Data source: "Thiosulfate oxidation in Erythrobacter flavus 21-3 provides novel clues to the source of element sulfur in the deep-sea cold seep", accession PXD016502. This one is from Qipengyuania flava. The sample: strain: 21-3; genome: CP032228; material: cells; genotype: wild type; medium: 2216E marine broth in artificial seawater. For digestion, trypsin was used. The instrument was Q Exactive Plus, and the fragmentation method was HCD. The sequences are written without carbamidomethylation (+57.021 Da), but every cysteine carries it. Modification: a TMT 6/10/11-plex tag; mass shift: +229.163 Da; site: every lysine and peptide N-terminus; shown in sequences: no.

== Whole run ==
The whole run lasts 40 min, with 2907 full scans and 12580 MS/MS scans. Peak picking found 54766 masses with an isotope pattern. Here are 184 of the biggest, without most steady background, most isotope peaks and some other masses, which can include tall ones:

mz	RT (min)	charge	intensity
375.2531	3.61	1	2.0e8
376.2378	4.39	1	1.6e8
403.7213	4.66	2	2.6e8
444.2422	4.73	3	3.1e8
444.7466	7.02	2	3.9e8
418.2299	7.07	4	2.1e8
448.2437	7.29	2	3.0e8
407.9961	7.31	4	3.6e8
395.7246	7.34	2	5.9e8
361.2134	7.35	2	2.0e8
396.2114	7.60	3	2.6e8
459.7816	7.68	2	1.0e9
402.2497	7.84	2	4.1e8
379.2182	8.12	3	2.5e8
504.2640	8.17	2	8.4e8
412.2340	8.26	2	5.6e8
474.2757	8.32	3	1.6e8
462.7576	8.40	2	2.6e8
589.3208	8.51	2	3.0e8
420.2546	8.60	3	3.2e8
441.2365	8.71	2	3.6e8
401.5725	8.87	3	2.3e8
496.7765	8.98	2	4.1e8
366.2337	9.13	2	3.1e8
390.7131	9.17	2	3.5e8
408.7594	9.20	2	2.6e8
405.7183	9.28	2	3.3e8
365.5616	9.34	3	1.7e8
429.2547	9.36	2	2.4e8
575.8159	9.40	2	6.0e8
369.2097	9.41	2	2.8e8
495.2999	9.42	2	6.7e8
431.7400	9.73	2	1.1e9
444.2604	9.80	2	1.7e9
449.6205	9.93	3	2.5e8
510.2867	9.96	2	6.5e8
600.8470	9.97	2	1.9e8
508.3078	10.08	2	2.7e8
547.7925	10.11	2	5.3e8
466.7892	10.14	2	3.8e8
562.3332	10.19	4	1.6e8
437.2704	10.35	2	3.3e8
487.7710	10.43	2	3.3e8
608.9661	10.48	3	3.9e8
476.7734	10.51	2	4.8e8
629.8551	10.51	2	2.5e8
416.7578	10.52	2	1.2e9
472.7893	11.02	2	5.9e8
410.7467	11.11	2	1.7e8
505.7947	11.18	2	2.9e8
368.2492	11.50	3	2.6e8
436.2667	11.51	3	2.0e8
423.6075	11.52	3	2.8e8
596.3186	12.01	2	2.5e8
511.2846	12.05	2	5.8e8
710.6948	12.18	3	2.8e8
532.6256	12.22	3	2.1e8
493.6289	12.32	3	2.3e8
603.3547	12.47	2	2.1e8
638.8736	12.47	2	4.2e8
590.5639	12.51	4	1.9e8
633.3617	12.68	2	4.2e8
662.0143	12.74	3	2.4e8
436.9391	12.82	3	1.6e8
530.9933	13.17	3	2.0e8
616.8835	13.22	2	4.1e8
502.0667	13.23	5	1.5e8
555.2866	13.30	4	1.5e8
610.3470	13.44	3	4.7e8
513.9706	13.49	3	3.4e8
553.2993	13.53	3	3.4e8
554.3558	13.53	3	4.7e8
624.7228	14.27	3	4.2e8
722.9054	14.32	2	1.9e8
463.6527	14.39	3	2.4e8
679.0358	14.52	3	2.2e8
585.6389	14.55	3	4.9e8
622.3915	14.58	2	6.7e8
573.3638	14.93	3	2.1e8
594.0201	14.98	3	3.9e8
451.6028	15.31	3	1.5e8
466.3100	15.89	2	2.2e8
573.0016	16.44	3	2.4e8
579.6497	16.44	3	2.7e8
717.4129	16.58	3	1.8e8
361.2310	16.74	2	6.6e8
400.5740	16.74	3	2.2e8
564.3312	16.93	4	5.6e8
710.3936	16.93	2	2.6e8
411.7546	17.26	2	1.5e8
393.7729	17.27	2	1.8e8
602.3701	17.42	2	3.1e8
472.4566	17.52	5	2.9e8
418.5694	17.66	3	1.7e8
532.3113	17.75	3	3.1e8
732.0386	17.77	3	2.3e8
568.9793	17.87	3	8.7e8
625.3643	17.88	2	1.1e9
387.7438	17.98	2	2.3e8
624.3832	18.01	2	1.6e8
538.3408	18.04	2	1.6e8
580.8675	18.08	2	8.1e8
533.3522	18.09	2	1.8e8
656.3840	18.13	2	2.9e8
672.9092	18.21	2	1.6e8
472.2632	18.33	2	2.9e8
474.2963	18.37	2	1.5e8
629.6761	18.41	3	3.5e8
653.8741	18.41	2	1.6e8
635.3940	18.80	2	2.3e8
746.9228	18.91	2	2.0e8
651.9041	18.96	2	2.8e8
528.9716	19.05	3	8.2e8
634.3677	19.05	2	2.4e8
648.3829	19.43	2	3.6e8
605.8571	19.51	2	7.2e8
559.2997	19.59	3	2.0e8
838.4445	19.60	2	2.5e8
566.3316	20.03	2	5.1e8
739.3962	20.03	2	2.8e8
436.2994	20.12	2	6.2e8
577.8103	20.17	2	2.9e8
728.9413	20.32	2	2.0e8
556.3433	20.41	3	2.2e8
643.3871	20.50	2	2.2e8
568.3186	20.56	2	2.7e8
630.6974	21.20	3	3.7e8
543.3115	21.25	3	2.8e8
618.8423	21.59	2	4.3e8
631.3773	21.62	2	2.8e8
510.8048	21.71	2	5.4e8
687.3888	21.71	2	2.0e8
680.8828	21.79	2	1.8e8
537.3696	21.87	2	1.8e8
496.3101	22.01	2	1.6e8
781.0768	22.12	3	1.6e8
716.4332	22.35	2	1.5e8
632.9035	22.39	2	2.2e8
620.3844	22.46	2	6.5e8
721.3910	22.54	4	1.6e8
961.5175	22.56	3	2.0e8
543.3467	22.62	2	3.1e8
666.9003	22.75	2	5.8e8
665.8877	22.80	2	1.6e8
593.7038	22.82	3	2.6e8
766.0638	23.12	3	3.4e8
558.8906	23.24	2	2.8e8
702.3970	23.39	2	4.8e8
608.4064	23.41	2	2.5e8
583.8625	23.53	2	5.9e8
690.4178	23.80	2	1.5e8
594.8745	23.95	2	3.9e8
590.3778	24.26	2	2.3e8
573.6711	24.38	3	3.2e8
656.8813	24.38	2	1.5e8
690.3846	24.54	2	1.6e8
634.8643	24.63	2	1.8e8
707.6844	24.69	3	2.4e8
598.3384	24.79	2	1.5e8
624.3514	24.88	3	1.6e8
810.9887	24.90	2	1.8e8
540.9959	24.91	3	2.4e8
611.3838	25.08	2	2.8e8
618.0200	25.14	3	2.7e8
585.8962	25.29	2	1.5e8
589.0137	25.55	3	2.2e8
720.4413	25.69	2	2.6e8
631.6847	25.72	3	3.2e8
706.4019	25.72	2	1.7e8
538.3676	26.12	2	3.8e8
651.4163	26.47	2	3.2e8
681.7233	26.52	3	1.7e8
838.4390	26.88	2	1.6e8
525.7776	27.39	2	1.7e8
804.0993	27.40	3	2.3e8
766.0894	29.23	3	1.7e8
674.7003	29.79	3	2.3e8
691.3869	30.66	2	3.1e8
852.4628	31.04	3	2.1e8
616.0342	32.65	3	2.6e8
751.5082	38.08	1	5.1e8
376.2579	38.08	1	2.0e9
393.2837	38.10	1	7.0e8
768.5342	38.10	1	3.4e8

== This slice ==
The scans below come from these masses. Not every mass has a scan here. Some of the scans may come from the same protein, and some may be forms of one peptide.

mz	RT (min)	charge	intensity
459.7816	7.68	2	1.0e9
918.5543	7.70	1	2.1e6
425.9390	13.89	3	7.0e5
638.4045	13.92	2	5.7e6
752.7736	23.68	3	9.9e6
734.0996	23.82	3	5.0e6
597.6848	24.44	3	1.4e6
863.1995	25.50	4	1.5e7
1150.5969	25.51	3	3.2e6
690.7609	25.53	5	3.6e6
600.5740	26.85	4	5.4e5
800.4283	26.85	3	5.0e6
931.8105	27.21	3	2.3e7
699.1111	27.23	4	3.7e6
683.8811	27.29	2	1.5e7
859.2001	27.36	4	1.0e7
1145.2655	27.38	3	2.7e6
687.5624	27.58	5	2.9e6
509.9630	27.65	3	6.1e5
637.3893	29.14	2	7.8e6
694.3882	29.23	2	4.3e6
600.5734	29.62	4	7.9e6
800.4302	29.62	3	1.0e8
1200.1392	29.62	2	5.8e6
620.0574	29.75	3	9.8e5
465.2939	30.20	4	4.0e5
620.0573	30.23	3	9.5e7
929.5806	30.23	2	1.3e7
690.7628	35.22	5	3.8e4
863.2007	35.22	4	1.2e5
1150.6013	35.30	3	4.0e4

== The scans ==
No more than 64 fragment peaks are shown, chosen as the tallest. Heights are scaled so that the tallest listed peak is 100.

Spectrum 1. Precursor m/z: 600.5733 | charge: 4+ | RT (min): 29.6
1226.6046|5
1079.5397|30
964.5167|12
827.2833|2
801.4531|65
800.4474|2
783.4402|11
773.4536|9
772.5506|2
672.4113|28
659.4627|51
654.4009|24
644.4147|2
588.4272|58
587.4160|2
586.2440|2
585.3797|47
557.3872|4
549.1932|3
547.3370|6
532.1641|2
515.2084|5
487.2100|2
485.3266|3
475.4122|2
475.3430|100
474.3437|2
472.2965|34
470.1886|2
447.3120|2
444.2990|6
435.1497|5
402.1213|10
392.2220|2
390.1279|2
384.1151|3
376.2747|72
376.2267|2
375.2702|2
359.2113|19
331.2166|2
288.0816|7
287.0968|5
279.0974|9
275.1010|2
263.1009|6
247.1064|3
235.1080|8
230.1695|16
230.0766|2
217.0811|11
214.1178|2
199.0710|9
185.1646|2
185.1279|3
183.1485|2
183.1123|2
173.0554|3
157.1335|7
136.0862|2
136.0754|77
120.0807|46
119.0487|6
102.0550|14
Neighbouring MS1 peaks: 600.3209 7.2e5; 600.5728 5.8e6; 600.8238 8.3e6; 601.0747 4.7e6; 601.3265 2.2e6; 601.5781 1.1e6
Ranked matches:
#1 ELLSEYDFDGDNIAIVK: 99%
Source protein: Elongation factor Tu (tuf, A0A222ET68, Qipengyuania flava)
Identified fragments:
mz,ion
376.2747,y1
475.3430,y2
588.4272,y3
659.4627,y4
772.5506,y5
359.2113,b1
472.2965,b2
585.3797,b3
672.4113,b4
801.4531,b5
964.5167,b6
1079.5397,b7
1226.6046,b8
654.4009,b4-H2O
783.4402,b5-H2O
331.2166,a1
444.2990,a2
557.3872,a3
644.4147,a4
773.4536,a5
157.1335,IA-CO internal
173.0554,DG internal
185.1279,IA internal
199.0710,SE-H2O internal
217.0811,SE internal
230.0766,DN internal
235.1080,DF-CO internal
263.1009,DF internal
279.0974,YD internal
287.0968,GDN internal
288.0816,DGD internal
402.1213,DGDN internal
435.1497,DFDG internal
102.0550,imm(E)
120.0807,imm(F)
136.0754,imm(Y)
230.1695,tag ion

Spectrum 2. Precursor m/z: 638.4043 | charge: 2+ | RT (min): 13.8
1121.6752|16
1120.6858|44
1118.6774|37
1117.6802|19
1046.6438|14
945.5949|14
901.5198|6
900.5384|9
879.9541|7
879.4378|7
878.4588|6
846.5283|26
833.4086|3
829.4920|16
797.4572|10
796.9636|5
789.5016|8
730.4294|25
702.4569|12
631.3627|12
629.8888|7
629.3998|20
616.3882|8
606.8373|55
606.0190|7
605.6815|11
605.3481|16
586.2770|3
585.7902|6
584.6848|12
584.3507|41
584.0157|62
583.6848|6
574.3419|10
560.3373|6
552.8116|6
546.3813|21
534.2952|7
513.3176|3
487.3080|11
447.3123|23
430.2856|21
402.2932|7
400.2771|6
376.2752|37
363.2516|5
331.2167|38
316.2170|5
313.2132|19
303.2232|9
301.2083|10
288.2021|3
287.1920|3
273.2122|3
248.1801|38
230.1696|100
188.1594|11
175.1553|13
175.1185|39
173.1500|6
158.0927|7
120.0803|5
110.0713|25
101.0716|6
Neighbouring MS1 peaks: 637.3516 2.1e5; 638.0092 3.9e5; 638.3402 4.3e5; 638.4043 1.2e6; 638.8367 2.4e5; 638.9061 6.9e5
Ranked matches:
#1 TVGSGVVAK: 99%
Source protein: Elongation factor Tu (tuf, A0A222ET68, Qipengyuania flava)
Identified fragments:
mz,ion
376.2752,y1
447.3123,y2
546.3813,y3
789.5016,y6
846.5283,y7
945.5949,y8
331.2167,b1
430.2856,b2
487.3080,b3
574.3419,b4
631.3627,b5
730.4294,b6
829.4920,b7
900.5384,b8
303.2232,a1
402.2932,a2
629.3998,parent-H2O^2
629.8888,parent-NH3^2
230.1696,tag ion

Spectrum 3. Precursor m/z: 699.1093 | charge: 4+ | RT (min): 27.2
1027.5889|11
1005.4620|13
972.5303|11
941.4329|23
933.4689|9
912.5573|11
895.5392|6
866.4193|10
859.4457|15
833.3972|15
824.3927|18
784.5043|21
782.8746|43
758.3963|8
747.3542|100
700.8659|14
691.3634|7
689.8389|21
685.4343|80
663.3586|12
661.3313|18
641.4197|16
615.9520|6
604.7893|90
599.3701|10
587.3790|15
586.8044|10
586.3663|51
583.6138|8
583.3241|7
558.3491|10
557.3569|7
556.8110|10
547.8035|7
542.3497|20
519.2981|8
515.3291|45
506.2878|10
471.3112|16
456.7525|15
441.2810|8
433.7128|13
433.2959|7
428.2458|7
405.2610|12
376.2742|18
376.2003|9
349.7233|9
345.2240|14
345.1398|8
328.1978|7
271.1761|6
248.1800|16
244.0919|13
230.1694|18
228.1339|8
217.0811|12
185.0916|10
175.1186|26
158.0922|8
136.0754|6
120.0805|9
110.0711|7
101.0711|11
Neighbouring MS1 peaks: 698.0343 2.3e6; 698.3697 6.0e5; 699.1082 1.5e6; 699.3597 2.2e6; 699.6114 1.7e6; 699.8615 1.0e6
Ranked matches:
#1 SRYDDIGGDIGDATTDQVVAGLGLR: 99%
Source protein: Porin family protein (D0Y83_01285, A0A3T1CEB2, Qipengyuania flava)
Identified fragments:
mz,ion
175.1186,y1
345.2240,y3
515.3291,y5
586.3663,y6
685.4343,y7
784.5043,y8
912.5573,y9
1027.5889,y10
376.2003,b4^2
866.4193,b5
433.7128,b5^2
604.7893,b9^2
661.3313,b10^2
689.8389,b11^2
747.3542,b12^2
782.8746,b13^2
833.3972,b14^2
941.4329,b16^2
1005.4620,b17^2
158.0922,y1-NH3
271.1761,y2-NH3
328.1978,y3-NH3
441.2810,y4-NH3
895.5392,y9-NH3
824.3927,b14-H2O^2
217.0811,TD internal
228.1339,QV internal
244.0919,DQ internal
345.1398,TDQ internal
101.0711,imm(Q)
136.0754,imm(Y)
230.1694,tag ion

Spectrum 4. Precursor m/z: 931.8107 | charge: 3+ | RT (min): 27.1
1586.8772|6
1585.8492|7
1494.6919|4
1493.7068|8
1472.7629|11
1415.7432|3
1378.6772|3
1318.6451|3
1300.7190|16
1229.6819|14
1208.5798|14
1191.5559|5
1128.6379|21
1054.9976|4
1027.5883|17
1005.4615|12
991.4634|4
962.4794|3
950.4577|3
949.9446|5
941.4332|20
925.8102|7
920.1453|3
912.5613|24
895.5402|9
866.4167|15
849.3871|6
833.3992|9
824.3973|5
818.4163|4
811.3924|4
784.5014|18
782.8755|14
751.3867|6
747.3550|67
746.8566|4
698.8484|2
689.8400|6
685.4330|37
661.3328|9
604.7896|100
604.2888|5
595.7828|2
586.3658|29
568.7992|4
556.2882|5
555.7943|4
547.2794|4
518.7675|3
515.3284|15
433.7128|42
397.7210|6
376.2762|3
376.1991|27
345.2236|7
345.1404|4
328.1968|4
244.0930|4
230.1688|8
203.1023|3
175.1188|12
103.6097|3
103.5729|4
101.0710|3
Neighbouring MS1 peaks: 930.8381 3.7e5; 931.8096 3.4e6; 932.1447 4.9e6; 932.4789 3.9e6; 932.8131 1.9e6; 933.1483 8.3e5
Same neutral mass as scan 3, at another charge and at about the same time. The peaks in common include scan 3's y1, y3, y5, y6, y7, y8, y9 and y10.
Ranked matches:
#1 SRYDDIGGDIGDATTDQVVAGLGLR: 99%
Source protein: Porin family protein (D0Y83_01285, A0A3T1CEB2, Qipengyuania flava)
Identified fragments:
mz,ion
175.1188,y1
345.2236,y3
515.3284,y5
586.3658,y6
685.4330,y7
784.5014,y8
912.5613,y9
1027.5883,y10
1128.6379,y11
1229.6819,y12
1300.7190,y13
1415.7432,y14
1472.7629,y15
1585.8492,y16
751.3867,b4
376.1991,b4^2
866.4167,b5
433.7128,b5^2
518.7675,b7^2
547.2794,b8^2
1208.5798,b9
604.7896,b9^2
661.3328,b10^2
1378.6772,b11
689.8400,b11^2
1493.7068,b12
747.3550,b12^2
782.8755,b13^2
833.3992,b14^2
941.4332,b16^2
1005.4615,b17^2
1054.9976,b18^2
328.1968,y3-NH3
895.5402,y9-NH3
849.3871,b5-NH3
962.4794,b6-NH3
1191.5559,b9-NH3
595.7828,b9-H2O^2
824.3973,b14-H2O^2
925.8102,parent-H2O^3
203.1023,TT internal
244.0930,DQ internal
345.1404,TDQ internal
101.0710,imm(Q)
230.1688,tag ion

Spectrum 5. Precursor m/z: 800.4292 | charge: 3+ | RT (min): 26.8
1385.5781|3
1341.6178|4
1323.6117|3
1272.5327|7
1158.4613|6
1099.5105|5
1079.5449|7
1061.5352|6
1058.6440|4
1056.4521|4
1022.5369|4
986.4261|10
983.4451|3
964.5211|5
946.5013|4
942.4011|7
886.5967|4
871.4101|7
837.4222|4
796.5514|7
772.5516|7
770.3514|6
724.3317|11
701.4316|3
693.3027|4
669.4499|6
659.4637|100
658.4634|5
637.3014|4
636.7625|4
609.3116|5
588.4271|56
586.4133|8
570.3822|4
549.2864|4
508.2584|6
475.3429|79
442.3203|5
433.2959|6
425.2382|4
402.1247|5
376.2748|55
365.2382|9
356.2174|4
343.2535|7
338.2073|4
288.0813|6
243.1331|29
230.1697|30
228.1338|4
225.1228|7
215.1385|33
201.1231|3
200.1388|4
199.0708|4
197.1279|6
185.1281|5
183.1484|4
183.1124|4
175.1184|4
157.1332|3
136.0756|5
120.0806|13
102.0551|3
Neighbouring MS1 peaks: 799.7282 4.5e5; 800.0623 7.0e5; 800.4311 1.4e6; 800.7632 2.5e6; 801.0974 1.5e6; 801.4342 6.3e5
The same neutral mass as scan 1, in a different charge state, but 3 min earlier. The peaks in common include scan 1's b6, b7, y1, y2, y3, y4 and y5.
Ranked matches:
#1 ELLSEYDFDGDNIAIVK: 99%
Source protein: Elongation factor Tu (tuf, A0A222ET68, Qipengyuania flava)
Identified fragments:
mz,ion
376.2748,y1
475.3429,y2
588.4271,y3
659.4637,y4
772.5516,y5
886.5967,y6
1058.6440,y8
964.5211,b6
1079.5449,b7
946.5013,b6-H2O
1061.5352,b7-H2O
1323.6117,b9-H2O
157.1332,IA-CO internal
183.1124,LS-H2O internal
185.1281,IA internal
200.1388,NI-CO internal
201.1231,LS internal
228.1338,NI internal
288.0813,DGD internal
402.1247,DGDN internal
102.0551,imm(E)
120.0806,imm(F)
136.0756,imm(Y)
230.1697,tag ion

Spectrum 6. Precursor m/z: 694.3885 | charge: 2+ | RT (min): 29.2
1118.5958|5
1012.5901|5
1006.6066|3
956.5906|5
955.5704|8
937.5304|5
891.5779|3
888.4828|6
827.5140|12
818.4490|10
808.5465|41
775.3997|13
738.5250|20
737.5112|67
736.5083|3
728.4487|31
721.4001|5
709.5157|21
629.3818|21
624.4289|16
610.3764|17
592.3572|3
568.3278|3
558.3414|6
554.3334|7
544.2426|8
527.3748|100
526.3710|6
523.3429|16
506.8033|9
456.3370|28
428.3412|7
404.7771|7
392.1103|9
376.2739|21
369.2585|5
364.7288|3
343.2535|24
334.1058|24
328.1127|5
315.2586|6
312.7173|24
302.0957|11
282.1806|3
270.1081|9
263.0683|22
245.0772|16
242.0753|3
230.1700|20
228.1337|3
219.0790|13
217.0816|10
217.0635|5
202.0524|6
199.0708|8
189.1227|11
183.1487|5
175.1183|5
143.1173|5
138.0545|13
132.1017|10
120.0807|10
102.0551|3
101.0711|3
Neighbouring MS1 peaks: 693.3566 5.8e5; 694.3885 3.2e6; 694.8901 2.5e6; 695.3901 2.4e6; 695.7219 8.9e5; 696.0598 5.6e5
Ranked matches:
#1 LIAPIAM[+15.9949]DEGL: 99%
Source protein: Elongation factor Tu (tuf, A0A222ET68, Qipengyuania flava)
Identified fragments:
mz,ion
132.1017,y1
189.1227,y2
343.2535,b1
456.3370,b2
527.3748,b3
624.4289,b4
737.5112,b5
808.5465,b6
1006.6066,b8-CH4SO
315.2586,a1
428.3412,a2
709.5157,a5
282.1806,IAP internal
302.0957,DEG internal
334.1058,AM[+15.9949]D internal
392.1103,M[+15.9949]DE internal
544.2426,PIAM[+15.9949]D internal
102.0551,imm(E)
230.1700,tag ion

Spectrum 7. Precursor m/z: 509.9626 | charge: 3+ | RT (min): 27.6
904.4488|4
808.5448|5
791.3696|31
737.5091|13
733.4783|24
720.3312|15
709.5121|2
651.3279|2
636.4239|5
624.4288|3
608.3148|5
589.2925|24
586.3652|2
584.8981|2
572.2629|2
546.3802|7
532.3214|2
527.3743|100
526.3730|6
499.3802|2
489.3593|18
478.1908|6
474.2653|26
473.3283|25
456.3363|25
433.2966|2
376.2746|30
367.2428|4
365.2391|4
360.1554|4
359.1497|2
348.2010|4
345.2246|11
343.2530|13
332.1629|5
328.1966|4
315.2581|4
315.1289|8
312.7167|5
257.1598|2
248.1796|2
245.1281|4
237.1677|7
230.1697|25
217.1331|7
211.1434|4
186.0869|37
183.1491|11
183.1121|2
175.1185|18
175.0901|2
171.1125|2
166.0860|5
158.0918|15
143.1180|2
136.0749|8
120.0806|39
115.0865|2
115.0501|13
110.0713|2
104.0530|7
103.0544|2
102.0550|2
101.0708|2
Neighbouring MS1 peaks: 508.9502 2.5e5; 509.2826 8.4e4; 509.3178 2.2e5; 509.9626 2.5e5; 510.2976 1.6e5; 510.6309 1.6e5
Relative to scan 6, this peptide measures about 140.10 Da heavier. Recurring here: that scan's b1, b2, b3, b4, b5 and b6.
Ranked matches:
#1 LIAPIAMDEGLR: 99%
Source protein: Elongation factor Tu (tuf, A0A222ET68, Qipengyuania flava)
Identified fragments:
mz,ion
175.1185,y1
345.2246,y3
474.2653,y4
589.2925,y5
720.3312,y6
791.3696,y7
904.4488,y8
343.2530,b1
456.3363,b2
527.3743,b3
624.4288,b4
737.5091,b5
808.5448,b6
158.0918,y1-NH3
328.1966,y3-NH3
572.2629,y5-NH3
315.2581,a1
499.3802,a3
709.5121,a5
143.1180,GL-CO internal
171.1125,GL internal
183.1491,PI-CO internal
211.1434,PI internal
102.0550,imm(E)
104.0530,imm(M)
230.1697,tag ion

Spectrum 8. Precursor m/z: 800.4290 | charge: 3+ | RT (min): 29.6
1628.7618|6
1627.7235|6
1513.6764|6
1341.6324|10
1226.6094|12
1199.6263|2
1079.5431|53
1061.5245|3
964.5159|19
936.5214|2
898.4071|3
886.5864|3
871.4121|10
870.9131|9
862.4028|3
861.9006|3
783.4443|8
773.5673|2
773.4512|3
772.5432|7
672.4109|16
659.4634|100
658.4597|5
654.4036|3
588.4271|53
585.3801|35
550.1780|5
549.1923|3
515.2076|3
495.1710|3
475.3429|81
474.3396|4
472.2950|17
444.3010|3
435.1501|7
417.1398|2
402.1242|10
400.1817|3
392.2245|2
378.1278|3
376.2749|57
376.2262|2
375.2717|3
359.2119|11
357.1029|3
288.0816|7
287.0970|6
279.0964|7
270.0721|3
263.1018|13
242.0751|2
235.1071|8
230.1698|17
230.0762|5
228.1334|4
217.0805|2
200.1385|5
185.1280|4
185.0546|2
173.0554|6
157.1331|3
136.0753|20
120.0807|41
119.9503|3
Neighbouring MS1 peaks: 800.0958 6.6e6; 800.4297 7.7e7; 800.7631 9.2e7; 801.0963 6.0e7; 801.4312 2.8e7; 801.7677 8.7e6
Same precursor as scan 5, but 3 min later. The peaks in common include that scan's b6, b7, y1, y2, y3, y4, y5 and y6.
Ranked matches:
#1 ELLSEYDFDGDNIAIVK: 99%
Source protein: Elongation factor Tu (tuf, A0A222ET68, Qipengyuania flava)
Identified fragments:
mz,ion
376.2749,y1
475.3429,y2
588.4271,y3
659.4634,y4
772.5432,y5
886.5864,y6
359.2119,b1
472.2950,b2
585.3801,b3
672.4109,b4
964.5159,b6
1079.5431,b7
1226.6094,b8
1341.6324,b9
1513.6764,b11
1627.7235,b12
654.4036,b4-H2O
783.4443,b5-H2O
1061.5245,b7-H2O
444.3010,a2
936.5214,a6
157.1331,IA-CO internal
173.0554,DG internal
185.1280,IA internal
200.1385,NI-CO internal
217.0805,SE internal
228.1334,NI internal
230.0762,DN internal
235.1071,DF-CO internal
263.1018,DF internal
279.0964,YD internal
287.0970,GDN internal
288.0816,DGD internal
378.1278,DFD internal
400.1817,GDNI internal
402.1242,DGDN internal
435.1501,DFDG internal
495.1710,SEYD internal
120.0807,imm(F)
136.0753,imm(Y)
230.1698,tag ion

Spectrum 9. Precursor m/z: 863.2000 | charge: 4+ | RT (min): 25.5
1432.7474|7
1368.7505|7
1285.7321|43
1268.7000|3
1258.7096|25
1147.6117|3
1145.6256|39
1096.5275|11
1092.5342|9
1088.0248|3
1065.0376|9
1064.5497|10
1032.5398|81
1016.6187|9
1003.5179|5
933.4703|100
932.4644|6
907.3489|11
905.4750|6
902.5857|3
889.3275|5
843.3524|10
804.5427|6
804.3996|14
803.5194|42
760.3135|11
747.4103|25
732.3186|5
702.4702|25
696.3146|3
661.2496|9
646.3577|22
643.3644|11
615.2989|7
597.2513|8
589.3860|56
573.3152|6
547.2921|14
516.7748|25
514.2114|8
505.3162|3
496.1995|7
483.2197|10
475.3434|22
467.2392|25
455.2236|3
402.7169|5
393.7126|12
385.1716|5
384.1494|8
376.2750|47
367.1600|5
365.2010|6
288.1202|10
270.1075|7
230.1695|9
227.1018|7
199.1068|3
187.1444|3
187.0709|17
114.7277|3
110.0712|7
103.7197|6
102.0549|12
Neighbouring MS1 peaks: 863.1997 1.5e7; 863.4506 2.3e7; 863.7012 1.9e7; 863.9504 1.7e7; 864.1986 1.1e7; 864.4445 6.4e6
Ranked matches:
#1 TTDVTGEVILPEGTEM[+15.9949]VM[+15.9949]PGDNVTINVK: 99%
Source protein: Elongation factor Tu (tuf, A0A222ET68, Qipengyuania flava)
Identified fragments:
mz,ion
376.2750,y1
475.3434,y2
589.3860,y3
702.4702,y4
803.5194,y5
902.5857,y6
1016.6187,y7
1285.7321,y10
643.3644,y10^2
1432.7474,y11
1096.5275,y18^2
547.2921,b3
646.3577,b4
747.4103,b5
933.4703,b7
1032.5398,b8
1145.6256,b9
1258.7096,b10
1268.7000,y10-NH3
1088.0248,y18-NH3^2
905.4750,a7
187.0709,GE internal
199.1068,PE-CO internal
227.1018,PE internal
270.1075,PGD internal
288.1202,TGE internal
384.1494,PGDN internal
385.1716,PEGT internal
483.2197,PGDNV internal
514.2114,PEGTE internal
661.2496,PEGTEM[+15.9949] internal
102.0549,imm(E)
230.1695,tag ion

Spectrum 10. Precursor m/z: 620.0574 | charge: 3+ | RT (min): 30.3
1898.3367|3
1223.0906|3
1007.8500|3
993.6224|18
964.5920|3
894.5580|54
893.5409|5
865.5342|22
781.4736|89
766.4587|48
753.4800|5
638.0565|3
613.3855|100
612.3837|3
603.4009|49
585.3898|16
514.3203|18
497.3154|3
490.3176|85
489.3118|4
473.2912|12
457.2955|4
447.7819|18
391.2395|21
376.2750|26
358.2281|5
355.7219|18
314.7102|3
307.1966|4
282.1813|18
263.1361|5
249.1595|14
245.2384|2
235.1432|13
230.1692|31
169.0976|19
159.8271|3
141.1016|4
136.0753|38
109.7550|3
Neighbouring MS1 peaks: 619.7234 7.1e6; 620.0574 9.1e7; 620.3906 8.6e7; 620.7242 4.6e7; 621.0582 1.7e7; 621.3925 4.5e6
Ranked matches:
#1 QVGVPALVVYLNK: 99%
Source protein: Elongation factor Tu (tuf, A0A222ET68, Qipengyuania flava)
Identified fragments:
mz,ion
376.2750,y1
490.3176,y2
603.4009,y3
766.4587,y4
865.5342,y5
964.5920,y6
358.2281,b1
457.2955,b2
514.3203,b3
613.3855,b4
781.4736,b6
894.5580,b7
993.6224,b8
473.2912,y2-NH3
585.3898,y3-H2O
753.4800,a6
141.1016,PA-CO internal
169.0976,PA internal
235.1432,VY-CO internal
263.1361,VY internal
282.1813,PAL internal
136.0753,imm(Y)
230.1692,tag ion

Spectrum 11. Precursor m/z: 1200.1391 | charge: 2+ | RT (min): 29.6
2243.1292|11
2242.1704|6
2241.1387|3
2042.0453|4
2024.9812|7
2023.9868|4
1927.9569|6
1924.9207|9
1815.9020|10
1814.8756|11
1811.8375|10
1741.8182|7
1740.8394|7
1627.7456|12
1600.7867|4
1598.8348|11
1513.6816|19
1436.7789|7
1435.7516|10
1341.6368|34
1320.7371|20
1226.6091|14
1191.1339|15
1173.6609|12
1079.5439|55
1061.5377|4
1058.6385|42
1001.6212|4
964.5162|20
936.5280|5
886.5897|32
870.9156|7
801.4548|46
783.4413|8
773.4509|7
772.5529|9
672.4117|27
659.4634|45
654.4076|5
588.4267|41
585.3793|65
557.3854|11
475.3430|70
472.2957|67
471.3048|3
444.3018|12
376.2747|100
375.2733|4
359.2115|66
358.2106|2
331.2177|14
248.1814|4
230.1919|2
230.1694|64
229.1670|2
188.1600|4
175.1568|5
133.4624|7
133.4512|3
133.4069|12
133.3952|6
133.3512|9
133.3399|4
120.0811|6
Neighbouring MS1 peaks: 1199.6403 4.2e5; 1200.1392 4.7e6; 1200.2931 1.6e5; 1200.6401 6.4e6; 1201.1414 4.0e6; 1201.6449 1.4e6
The same neutral mass as scan 1, at another charge and at about the same time. Recurring here: that scan's b6, b7, b8, y1, y2, y3, y4 and y5.
Ranked matches:
#1 ELLSEYDFDGDNIAIVK: 99%
Source protein: Elongation factor Tu (tuf, A0A222ET68, Qipengyuania flava)
Identified fragments:
mz,ion
376.2747,y1
475.3430,y2
588.4267,y3
659.4634,y4
772.5529,y5
886.5897,y6
1001.6212,y7
1058.6385,y8
1173.6609,y9
1320.7371,y10
1435.7516,y11
1598.8348,y12
1814.8756,y14
359.2115,b1
472.2957,b2
585.3793,b3
672.4117,b4
801.4548,b5
964.5162,b6
1079.5439,b7
1226.6091,b8
1341.6368,b9
1513.6816,b11
1627.7456,b12
1811.8375,b14
1924.9207,b15
2023.9868,b16
654.4076,b4-H2O
783.4413,b5-H2O
1061.5377,b7-H2O
331.2177,a1
444.3018,a2
557.3854,a3
936.5280,a6
1191.1339,parent-H2O^2
120.0811,imm(F)
230.1694,tag ion
2024.9812,b16+i

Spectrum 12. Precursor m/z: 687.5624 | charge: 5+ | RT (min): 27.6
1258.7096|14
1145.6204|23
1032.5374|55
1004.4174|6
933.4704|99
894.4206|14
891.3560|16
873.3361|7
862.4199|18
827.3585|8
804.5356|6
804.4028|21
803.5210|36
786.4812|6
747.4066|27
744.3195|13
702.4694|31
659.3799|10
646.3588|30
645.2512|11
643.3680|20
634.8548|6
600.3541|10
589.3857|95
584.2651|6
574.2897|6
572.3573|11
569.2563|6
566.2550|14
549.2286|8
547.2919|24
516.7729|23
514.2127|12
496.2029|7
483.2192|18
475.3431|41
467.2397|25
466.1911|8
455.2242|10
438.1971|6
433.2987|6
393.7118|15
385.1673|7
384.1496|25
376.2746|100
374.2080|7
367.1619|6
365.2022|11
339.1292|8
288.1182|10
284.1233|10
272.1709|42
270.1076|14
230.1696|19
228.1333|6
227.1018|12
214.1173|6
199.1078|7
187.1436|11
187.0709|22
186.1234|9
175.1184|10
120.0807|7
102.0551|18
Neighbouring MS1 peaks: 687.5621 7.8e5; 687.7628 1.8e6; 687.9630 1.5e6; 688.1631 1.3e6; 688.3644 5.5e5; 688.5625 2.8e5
Compared with scan 9, this peptide measures about 16.00 Da lighter. The peaks in common include scan 9's b9, b10, y1, y2, y3, y4, y5 and y10^2.
Ranked matches:
#1 TTDVTGEVILPEGTEMVM[+15.9949]PGDNVTINVK: 50%
#2 TTDVTGEVILPEGTEM[+15.9949]VMPGDNVTINVK: 40%
Localization is not certain.
Source protein: Elongation factor Tu (tuf, A0A222ET68, Qipengyuania flava)
Identified fragments for the first candidate:
mz,ion
376.2746,y1
475.3431,y2
589.3857,y3
702.4694,y4
803.5210,y5
643.3680,y10^2
547.2919,b3
646.3588,b4
747.4066,b5
933.4704,b7
1032.5374,b8
1145.6204,b9
1258.7096,b10
572.3573,y3-NH3
634.8548,y10-NH3^2
186.1234,NV-CO internal
187.0709,GE internal
199.1078,PE-CO internal
214.1173,NV internal
227.1018,PE internal
228.1333,IN internal
270.1076,PGD internal
284.1233,PEG internal
288.1182,TGE internal
384.1496,PGDN internal
483.2192,PGDNV internal
514.2127,PEGTE internal
584.2651,PGDNVT internal
645.2512,PEGTEM internal
102.0551,imm(E)
230.1696,tag ion

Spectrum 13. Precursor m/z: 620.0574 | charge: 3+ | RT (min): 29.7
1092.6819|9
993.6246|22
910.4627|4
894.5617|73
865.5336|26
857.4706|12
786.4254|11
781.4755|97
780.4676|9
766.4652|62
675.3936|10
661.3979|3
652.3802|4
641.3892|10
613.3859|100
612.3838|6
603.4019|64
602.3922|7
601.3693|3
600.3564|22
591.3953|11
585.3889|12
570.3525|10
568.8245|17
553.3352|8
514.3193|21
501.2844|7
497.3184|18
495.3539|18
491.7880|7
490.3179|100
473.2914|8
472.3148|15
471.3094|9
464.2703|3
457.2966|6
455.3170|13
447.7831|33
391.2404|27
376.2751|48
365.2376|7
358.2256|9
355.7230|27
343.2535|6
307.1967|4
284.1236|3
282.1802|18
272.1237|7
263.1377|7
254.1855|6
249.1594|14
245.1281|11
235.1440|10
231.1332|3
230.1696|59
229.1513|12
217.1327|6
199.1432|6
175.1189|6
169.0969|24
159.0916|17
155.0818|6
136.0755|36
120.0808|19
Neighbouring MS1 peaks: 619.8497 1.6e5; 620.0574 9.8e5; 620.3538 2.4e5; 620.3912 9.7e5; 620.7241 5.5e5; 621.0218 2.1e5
Same precursor as scan 10. Recurring here: that scan's b6, b7, b8, y1, y2, y3, y4 and y5.
Ranked matches:
#1 QVGVPALVVYLNK: 99%
Source protein: Elongation factor Tu (tuf, A0A222ET68, Qipengyuania flava)
Identified fragments:
mz,ion
376.2751,y1
490.3179,y2
603.4019,y3
766.4652,y4
865.5336,y5
358.2256,b1
457.2966,b2
514.3193,b3
613.3859,b4
781.4755,b6
894.5617,b7
993.6246,b8
473.2914,y2-NH3
585.3889,y3-H2O
169.0969,PA internal
199.1432,VV internal
235.1440,VY-CO internal
263.1377,VY internal
282.1802,PAL internal
136.0755,imm(Y)
230.1696,tag ion

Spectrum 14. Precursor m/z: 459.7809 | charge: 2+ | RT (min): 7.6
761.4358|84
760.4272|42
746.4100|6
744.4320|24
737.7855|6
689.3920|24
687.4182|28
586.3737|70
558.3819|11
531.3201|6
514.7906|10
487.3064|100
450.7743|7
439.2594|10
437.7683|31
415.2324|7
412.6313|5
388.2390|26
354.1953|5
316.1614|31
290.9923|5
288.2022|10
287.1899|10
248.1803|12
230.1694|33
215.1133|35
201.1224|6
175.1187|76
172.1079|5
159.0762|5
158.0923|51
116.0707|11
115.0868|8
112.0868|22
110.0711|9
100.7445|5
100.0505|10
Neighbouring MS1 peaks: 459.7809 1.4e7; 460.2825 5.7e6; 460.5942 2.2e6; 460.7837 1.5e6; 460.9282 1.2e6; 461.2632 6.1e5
Ranked matches:
#1 GTVVTGR: 99%
Source protein: Elongation factor Tu (tuf, A0A222ET68, Qipengyuania flava)
Identified fragments:
mz,ion
175.1187,y1
531.3201,y5
287.1899,b1
388.2390,b2
487.3064,b3
586.3737,b4
687.4182,b5
744.4320,b6
158.0923,y1-NH3
215.1133,y2-NH3
316.1614,y3-NH3
415.2324,y4-NH3
558.3819,a4
450.7743,parent-H2O^2
159.0762,TG internal
201.1224,TV internal
112.0868,imm(R-NH3)
230.1694,tag ion

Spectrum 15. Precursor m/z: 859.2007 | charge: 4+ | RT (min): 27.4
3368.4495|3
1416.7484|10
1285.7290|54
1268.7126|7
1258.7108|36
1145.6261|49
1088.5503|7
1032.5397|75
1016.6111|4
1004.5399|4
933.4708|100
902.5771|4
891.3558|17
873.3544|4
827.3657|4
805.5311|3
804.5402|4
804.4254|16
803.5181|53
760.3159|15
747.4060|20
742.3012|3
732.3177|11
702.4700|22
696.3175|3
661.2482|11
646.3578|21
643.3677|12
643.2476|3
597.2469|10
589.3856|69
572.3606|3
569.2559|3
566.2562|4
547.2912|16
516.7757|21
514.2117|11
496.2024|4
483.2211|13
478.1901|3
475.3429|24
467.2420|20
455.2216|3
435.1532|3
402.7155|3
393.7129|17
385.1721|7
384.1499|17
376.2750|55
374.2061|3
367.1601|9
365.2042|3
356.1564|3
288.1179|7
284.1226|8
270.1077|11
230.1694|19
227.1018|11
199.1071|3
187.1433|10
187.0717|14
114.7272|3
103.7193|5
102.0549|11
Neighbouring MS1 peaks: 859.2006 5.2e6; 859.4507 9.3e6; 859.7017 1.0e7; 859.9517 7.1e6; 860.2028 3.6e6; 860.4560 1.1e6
Against scan 9, this peptide measures about 16.00 Da lighter. The peaks in common include that scan's y1, y2, y3, y4, y5, y6, y10 and y10^2. Shifted by that mass, divided by the ion's charge: scan 9's y18^2 to 1088.5503.
Ranked matches:
#1 TTDVTGEVILPEGTEM[+15.9949]VMPGDNVTINVK: 80%
#2 TTDVTGEVILPEGTEMVM[+15.9949]PGDNVTINVK: 15%
Localization is not certain.
Source protein: Elongation factor Tu (tuf, A0A222ET68, Qipengyuania flava)
Identified fragments for the first candidate:
mz,ion
376.2750,y1
475.3429,y2
589.3856,y3
702.4700,y4
803.5181,y5
902.5771,y6
1285.7290,y10
643.3677,y10^2
1088.5503,y18^2
547.2912,b3
646.3578,b4
747.4060,b5
804.4254,b6
933.4708,b7
1032.5397,b8
1145.6261,b9
1258.7108,b10
572.3606,y3-NH3
1268.7126,y10-NH3
1004.5399,a8
187.0717,GE internal
199.1071,PE-CO internal
227.1018,PE internal
270.1077,PGD internal
284.1226,PEG internal
288.1179,TGE internal
384.1499,PGDN internal
385.1721,PEGT internal
435.1532,GTEM[+15.9949] internal
483.2211,PGDNV internal
514.2117,PEGTE internal
661.2482,PEGTEM[+15.9949] internal
102.0549,imm(E)
230.1694,tag ion

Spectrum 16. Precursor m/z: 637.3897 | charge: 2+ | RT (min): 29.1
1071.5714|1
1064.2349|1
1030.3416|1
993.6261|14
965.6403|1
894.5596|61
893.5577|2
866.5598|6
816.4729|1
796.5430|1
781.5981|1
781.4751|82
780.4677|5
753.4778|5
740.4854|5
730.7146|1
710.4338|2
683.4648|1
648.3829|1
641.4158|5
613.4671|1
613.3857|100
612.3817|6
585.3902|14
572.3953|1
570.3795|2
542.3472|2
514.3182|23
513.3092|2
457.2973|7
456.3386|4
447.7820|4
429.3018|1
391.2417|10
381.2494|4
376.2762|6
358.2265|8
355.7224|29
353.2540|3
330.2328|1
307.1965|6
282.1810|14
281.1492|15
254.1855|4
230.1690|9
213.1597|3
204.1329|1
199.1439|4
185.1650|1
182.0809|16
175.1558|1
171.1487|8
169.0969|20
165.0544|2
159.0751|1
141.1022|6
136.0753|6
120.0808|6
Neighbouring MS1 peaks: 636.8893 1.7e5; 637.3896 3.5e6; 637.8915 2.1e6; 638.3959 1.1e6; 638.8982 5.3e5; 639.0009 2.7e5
Relative to scan 10, the neutral mass is about 584.39 Da lighter. Recurring here: that scan's b1, b2, b3, b4, b6, b7 and b8. Shifted by that mass: that scan's y5 to 281.1492 (y2 here).
Ranked matches:
#1 QVGVPALVVY: 99%
Source protein: Elongation factor Tu (tuf, A0A222ET68, Qipengyuania flava)
Identified fragments:
mz,ion
182.0809,y1
281.1492,y2
358.2265,b1
457.2973,b2
514.3182,b3
613.3857,b4
710.4338,b5
781.4751,b6
894.5596,b7
993.6261,b8
330.2328,a1
429.3018,a2
585.3902,a4
753.4778,a6
866.5598,a7
141.1022,PA-CO internal
169.0969,PA internal
171.1487,VV-CO internal
185.1650,LV-CO internal
199.1439,VV internal
213.1597,LV internal
282.1810,PAL internal
381.2494,VPAL internal
136.0753,imm(Y)
230.1690,tag ion

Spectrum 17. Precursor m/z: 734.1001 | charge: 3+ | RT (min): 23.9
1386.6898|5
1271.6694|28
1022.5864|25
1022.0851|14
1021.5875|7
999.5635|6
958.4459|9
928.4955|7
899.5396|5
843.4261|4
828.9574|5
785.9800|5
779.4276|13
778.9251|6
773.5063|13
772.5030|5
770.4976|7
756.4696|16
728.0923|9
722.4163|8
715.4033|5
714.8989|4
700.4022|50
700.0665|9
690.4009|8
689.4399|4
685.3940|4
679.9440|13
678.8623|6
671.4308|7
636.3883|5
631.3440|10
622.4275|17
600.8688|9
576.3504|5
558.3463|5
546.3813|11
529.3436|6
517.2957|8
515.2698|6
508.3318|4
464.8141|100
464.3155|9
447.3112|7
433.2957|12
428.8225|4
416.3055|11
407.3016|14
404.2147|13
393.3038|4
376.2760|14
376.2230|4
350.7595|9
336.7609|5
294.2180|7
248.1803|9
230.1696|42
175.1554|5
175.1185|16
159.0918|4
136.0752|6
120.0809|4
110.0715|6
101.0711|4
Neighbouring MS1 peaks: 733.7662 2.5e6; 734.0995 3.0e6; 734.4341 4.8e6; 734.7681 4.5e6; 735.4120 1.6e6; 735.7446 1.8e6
Ranked matches:
#1 KLLDSGQAGDNIGALIR via the M+1 peak: 99%
Source protein: Elongation factor Tu (tuf, A0A222ET68, Qipengyuania flava)
Identified fragments:
mz,ion
175.1185,y1
529.3436,y5
756.4696,y7
999.5635,y10
1271.6694,y13
1386.6898,y14
294.2180,b1^2
350.7595,b2^2
407.3016,b3^2
464.8141,b4^2
508.3318,b5^2
600.8688,b7^2
636.3883,b8^2
722.4163,b10^2
779.4276,b11^2
728.0923,parent-NH3^3
101.0711,imm(Q)
230.1696,tag ion

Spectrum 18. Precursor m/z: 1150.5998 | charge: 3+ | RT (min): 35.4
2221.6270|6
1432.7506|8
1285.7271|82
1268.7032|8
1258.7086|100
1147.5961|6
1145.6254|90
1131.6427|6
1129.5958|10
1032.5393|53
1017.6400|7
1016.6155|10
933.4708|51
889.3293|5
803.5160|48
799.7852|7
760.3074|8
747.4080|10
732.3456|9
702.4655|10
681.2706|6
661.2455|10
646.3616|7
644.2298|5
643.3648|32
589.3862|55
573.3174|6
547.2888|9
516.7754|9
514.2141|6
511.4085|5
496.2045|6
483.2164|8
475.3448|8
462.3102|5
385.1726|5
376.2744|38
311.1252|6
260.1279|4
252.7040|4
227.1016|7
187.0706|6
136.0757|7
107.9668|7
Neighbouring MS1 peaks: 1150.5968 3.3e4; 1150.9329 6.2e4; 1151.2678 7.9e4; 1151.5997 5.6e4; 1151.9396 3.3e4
Same neutral mass as scan 9, at another charge, but 10 min later. The peaks in common include that scan's y2, y3, y4, y5, y7, y10, y10^2 and y11.
Ranked matches:
#1 TTDVTGEVILPEGTEM[+15.9949]VM[+15.9949]PGDNVTINVK: 99%
Source protein: Elongation factor Tu (tuf, A0A222ET68, Qipengyuania flava)
Identified fragments:
mz,ion
376.2744,y1
475.3448,y2
589.3862,y3
702.4655,y4
803.5160,y5
1016.6155,y7
1131.6427,y8
1285.7271,y10
643.3648,y10^2
1432.7506,y11
547.2888,b3
646.3616,b4
747.4080,b5
933.4708,b7
1032.5393,b8
1145.6254,b9
1258.7086,b10
1268.7032,y10-NH3
187.0706,GE internal
227.1016,PE internal
385.1726,PEGT internal
483.2164,PGDNV internal
514.2141,PEGTE internal
661.2455,PEGTEM[+15.9949] internal

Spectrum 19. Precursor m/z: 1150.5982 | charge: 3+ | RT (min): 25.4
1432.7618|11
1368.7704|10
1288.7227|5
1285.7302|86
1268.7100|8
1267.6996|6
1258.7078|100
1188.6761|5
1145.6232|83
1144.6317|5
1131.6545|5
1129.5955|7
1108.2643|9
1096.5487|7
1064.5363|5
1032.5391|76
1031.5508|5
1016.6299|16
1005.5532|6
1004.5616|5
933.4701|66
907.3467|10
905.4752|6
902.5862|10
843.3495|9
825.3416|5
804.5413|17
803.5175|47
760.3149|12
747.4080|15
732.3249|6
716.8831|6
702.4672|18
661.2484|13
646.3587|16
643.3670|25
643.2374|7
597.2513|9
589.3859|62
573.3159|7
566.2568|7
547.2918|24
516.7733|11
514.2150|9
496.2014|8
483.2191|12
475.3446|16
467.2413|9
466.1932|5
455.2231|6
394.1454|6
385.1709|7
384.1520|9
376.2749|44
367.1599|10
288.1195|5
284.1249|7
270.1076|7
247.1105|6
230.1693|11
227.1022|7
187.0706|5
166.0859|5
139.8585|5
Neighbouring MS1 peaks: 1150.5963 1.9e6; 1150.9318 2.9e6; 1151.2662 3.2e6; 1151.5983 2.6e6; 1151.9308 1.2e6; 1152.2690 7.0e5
Same neutral mass as scan 9, at another charge and at about the same time. Recurring here: that scan's y4, y5, y6, y7, y10, y10^2, y11 and y18^2.
Ranked matches:
#1 TTDVTGEVILPEGTEM[+15.9949]VM[+15.9949]PGDNVTINVK: 99%
Source protein: Elongation factor Tu (tuf, A0A222ET68, Qipengyuania flava)
Identified fragments:
mz,ion
376.2749,y1
475.3446,y2
589.3859,y3
702.4672,y4
803.5175,y5
902.5862,y6
1016.6299,y7
1131.6545,y8
1188.6761,y9
1285.7302,y10
643.3670,y10^2
1432.7618,y11
716.8831,y11^2
1096.5487,y18^2
547.2918,b3
646.3587,b4
747.4080,b5
933.4701,b7
1032.5391,b8
1145.6232,b9
1258.7078,b10
1268.7100,y10-NH3
1368.7704,y11-CH4SO
1064.5363,y18-CH4SO^2
905.4752,a7
187.0706,GE internal
227.1022,PE internal
247.1105,M[+15.9949]V internal
270.1076,PGD internal
284.1249,PEG internal
288.1195,TGE internal
384.1520,PGDN internal
385.1709,PEGT internal
394.1454,M[+15.9949]VM[+15.9949] internal
483.2191,PGDNV internal
514.2150,PEGTE internal
661.2484,PEGTEM[+15.9949] internal
230.1693,tag ion

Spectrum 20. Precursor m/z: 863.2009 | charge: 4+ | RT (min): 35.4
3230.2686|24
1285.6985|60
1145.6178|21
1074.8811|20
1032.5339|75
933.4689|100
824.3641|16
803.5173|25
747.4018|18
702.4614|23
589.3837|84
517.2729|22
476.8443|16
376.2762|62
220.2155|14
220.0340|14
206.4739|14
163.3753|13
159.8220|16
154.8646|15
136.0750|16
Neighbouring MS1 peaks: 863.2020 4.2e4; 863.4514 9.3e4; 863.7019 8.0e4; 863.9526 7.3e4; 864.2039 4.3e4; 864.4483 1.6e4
The same neutral mass as scan 19, at another charge, but 10 min later. The peaks in common include scan 19's b5, b7, b8, b9, y1, y3, y4 and y5.
Ranked matches:
#1 TTDVTGEVILPEGTEM[+15.9949]VM[+15.9949]PGDNVTINVK: 85%
Source protein: Elongation factor Tu (tuf, A0A222ET68, Qipengyuania flava)
Identified fragments:
mz,ion
376.2762,y1
589.3837,y3
702.4614,y4
803.5173,y5
747.4018,b5
933.4689,b7
1032.5339,b8
1145.6178,b9

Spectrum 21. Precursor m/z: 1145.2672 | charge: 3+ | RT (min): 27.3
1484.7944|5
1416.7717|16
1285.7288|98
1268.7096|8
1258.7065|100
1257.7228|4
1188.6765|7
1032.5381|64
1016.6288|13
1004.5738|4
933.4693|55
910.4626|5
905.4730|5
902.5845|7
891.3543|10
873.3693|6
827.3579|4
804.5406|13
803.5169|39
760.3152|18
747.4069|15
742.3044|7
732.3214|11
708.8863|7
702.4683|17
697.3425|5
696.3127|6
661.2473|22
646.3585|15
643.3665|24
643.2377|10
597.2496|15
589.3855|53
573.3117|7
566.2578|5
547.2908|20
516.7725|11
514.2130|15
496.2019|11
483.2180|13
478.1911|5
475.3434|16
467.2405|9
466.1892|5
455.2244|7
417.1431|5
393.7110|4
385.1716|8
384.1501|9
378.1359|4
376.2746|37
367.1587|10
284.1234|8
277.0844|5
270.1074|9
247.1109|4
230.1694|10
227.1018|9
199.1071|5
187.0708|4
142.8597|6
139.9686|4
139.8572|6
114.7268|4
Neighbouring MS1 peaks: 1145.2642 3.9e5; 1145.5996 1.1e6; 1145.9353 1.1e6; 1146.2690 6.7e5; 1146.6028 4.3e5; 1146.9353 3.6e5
Against scan 9, this peptide measures about 15.99 Da lighter. The peaks in common include that scan's y2, y3, y4, y5, y6, y7, y10 and y10^2. Moved by the same mass: that scan's y11 to 1416.7717.
Ranked matches:
#1 TTDVTGEVILPEGTEM[+15.9949]VMPGDNVTINVK: 98%
Source protein: Elongation factor Tu (tuf, A0A222ET68, Qipengyuania flava)
Identified fragments:
mz,ion
376.2746,y1
475.3434,y2
589.3855,y3
702.4683,y4
803.5169,y5
902.5845,y6
1016.6288,y7
1188.6765,y9
1285.7288,y10
643.3665,y10^2
1416.7717,y11
708.8863,y11^2
547.2908,b3
646.3585,b4
747.4069,b5
933.4693,b7
1032.5381,b8
1258.7065,b10
1484.7944,b12
1268.7096,y10-NH3
905.4730,a7
187.0708,GE internal
199.1071,PE-CO internal
227.1018,PE internal
247.1109,M[+15.9949]V internal
270.1074,PGD internal
277.0844,EM[+15.9949] internal
284.1234,PEG internal
384.1501,PGDN internal
385.1716,PEGT internal
483.2180,PGDNV internal
514.2130,PEGTE internal
661.2473,PEGTEM[+15.9949] internal
230.1694,tag ion

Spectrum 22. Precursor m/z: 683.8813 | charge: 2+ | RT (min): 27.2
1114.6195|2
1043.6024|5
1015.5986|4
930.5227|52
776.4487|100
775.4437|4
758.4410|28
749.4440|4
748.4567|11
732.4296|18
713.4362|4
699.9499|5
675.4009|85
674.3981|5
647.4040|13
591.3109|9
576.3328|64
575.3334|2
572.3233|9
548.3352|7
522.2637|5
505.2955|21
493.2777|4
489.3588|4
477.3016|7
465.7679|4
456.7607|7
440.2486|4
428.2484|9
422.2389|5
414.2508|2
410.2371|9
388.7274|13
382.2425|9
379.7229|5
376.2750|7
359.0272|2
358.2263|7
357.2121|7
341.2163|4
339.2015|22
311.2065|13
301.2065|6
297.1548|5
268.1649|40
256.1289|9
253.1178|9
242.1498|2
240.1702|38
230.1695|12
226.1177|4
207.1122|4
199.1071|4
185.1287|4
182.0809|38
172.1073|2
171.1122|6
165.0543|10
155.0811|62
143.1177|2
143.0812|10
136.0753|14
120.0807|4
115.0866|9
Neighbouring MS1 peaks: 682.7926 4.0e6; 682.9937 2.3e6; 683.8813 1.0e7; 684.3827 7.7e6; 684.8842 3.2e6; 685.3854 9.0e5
Ranked matches:
#1 AGFAVTPGIAAY: 99%
Source protein: Porin family protein (D0Y83_01285, A0A3T1CEB2, Qipengyuania flava)
Identified fragments:
mz,ion
182.0809,y1
253.1178,y2
591.3109,y6
301.2065,b1
358.2263,b2
505.2955,b3
576.3328,b4
675.4009,b5
776.4487,b6
930.5227,b8
1043.6024,b9
758.4410,b6-H2O
477.3016,a3
548.3352,a4
647.4040,a5
748.4567,a6
115.0866,AA-CO internal
143.0812,AA internal
143.1177,AV-CO internal
155.0811,PG internal
171.1122,AV internal
185.1287,IA internal
199.1071,TP internal
242.1498,GIA internal
256.1289,TPG internal
268.1649,PGI internal
339.2015,PGIA internal
410.2371,PGIAA internal
120.0807,imm(F)
136.0753,imm(Y)
230.1695,tag ion

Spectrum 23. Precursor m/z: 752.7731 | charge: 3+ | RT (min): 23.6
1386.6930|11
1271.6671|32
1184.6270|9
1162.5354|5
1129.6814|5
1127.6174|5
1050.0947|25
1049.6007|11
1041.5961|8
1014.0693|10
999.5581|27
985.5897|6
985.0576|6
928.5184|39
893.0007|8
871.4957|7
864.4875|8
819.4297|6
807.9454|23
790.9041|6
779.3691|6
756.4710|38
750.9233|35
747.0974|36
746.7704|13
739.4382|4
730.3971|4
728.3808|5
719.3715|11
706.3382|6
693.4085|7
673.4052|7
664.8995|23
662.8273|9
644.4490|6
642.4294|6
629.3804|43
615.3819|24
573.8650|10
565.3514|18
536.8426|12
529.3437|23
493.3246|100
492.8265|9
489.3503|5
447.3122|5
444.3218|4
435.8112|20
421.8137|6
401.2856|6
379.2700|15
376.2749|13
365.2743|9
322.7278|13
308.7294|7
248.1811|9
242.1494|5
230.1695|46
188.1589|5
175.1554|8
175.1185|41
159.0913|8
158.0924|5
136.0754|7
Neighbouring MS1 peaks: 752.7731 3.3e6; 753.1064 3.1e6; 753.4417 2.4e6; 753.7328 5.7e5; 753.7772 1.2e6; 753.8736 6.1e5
Ranked matches: none found

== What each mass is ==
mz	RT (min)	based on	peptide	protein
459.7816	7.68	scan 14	GTVVTGR	tuf
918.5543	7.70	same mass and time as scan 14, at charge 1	GTVVTGR	tuf
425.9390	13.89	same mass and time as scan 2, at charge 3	TVGSGVVAK	tuf
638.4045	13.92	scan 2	TVGSGVVAK	tuf
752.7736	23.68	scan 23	unlabelled	-
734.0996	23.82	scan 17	KLLDSGQAGDNIGALIR via the M+1 peak	tuf
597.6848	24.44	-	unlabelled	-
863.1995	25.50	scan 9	TTDVTGEVILPEGTEM[+15.9949]VM[+15.9949]PGDNVTINVK	tuf
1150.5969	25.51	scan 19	TTDVTGEVILPEGTEM[+15.9949]VM[+15.9949]PGDNVTINVK	tuf
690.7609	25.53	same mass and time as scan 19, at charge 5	TTDVTGEVILPEGTEM[+15.9949]VM[+15.9949]PGDNVTINVK	tuf
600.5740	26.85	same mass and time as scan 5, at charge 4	ELLSEYDFDGDNIAIVK	tuf
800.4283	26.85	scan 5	ELLSEYDFDGDNIAIVK	tuf
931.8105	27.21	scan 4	SRYDDIGGDIGDATTDQVVAGLGLR	Porin family protein (A0A3T1CEB2)
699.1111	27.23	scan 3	SRYDDIGGDIGDATTDQVVAGLGLR	Porin family protein (A0A3T1CEB2)
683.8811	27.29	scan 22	AGFAVTPGIAAY	Porin family protein (A0A3T1CEB2)
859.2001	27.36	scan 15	TTDVTGEVILPEGTEM[+15.9949]VMPGDNVTINVK (site uncertain)	tuf
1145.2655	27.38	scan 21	TTDVTGEVILPEGTEM[+15.9949]VMPGDNVTINVK	tuf
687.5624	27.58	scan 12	TTDVTGEVILPEGTEMVM[+15.9949]PGDNVTINVK (site uncertain)	tuf
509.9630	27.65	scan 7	LIAPIAMDEGLR	tuf
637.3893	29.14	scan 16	QVGVPALVVY	tuf
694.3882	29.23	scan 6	LIAPIAM[+15.9949]DEGL	tuf
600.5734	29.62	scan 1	ELLSEYDFDGDNIAIVK	tuf
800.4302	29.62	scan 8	ELLSEYDFDGDNIAIVK	tuf
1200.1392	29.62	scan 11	ELLSEYDFDGDNIAIVK	tuf
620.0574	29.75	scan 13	QVGVPALVVYLNK	tuf
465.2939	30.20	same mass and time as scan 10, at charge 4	QVGVPALVVYLNK	tuf
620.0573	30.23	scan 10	QVGVPALVVYLNK	tuf
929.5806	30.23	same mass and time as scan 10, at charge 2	QVGVPALVVYLNK	tuf
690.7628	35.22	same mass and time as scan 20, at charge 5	TTDVTGEVILPEGTEM[+15.9949]VM[+15.9949]PGDNVTINVK	tuf
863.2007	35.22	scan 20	TTDVTGEVILPEGTEM[+15.9949]VM[+15.9949]PGDNVTINVK	tuf
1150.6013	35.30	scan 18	TTDVTGEVILPEGTEM[+15.9949]VM[+15.9949]PGDNVTINVK	tuf

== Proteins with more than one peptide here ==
- Scans 1, 2, 5, 6, 7, 8, 9, 10, 11, 12, 13, 14, 15, 16, 17, 18, 19, 20 and 21: 9 peptides of Elongation factor Tu (tuf, A0A222ET68, Qipengyuania flava). These scans cover residues 125-137, 156-172, 227-233, 266-282, 337-376 and 385-393 of its 396 residues.
- Scans 3, 4 and 22: 2 peptides of Porin family protein (D0Y83_01285, A0A3T1CEB2, Qipengyuania flava). These scans cover residues 113-124 and 176-200 of its 201 residues.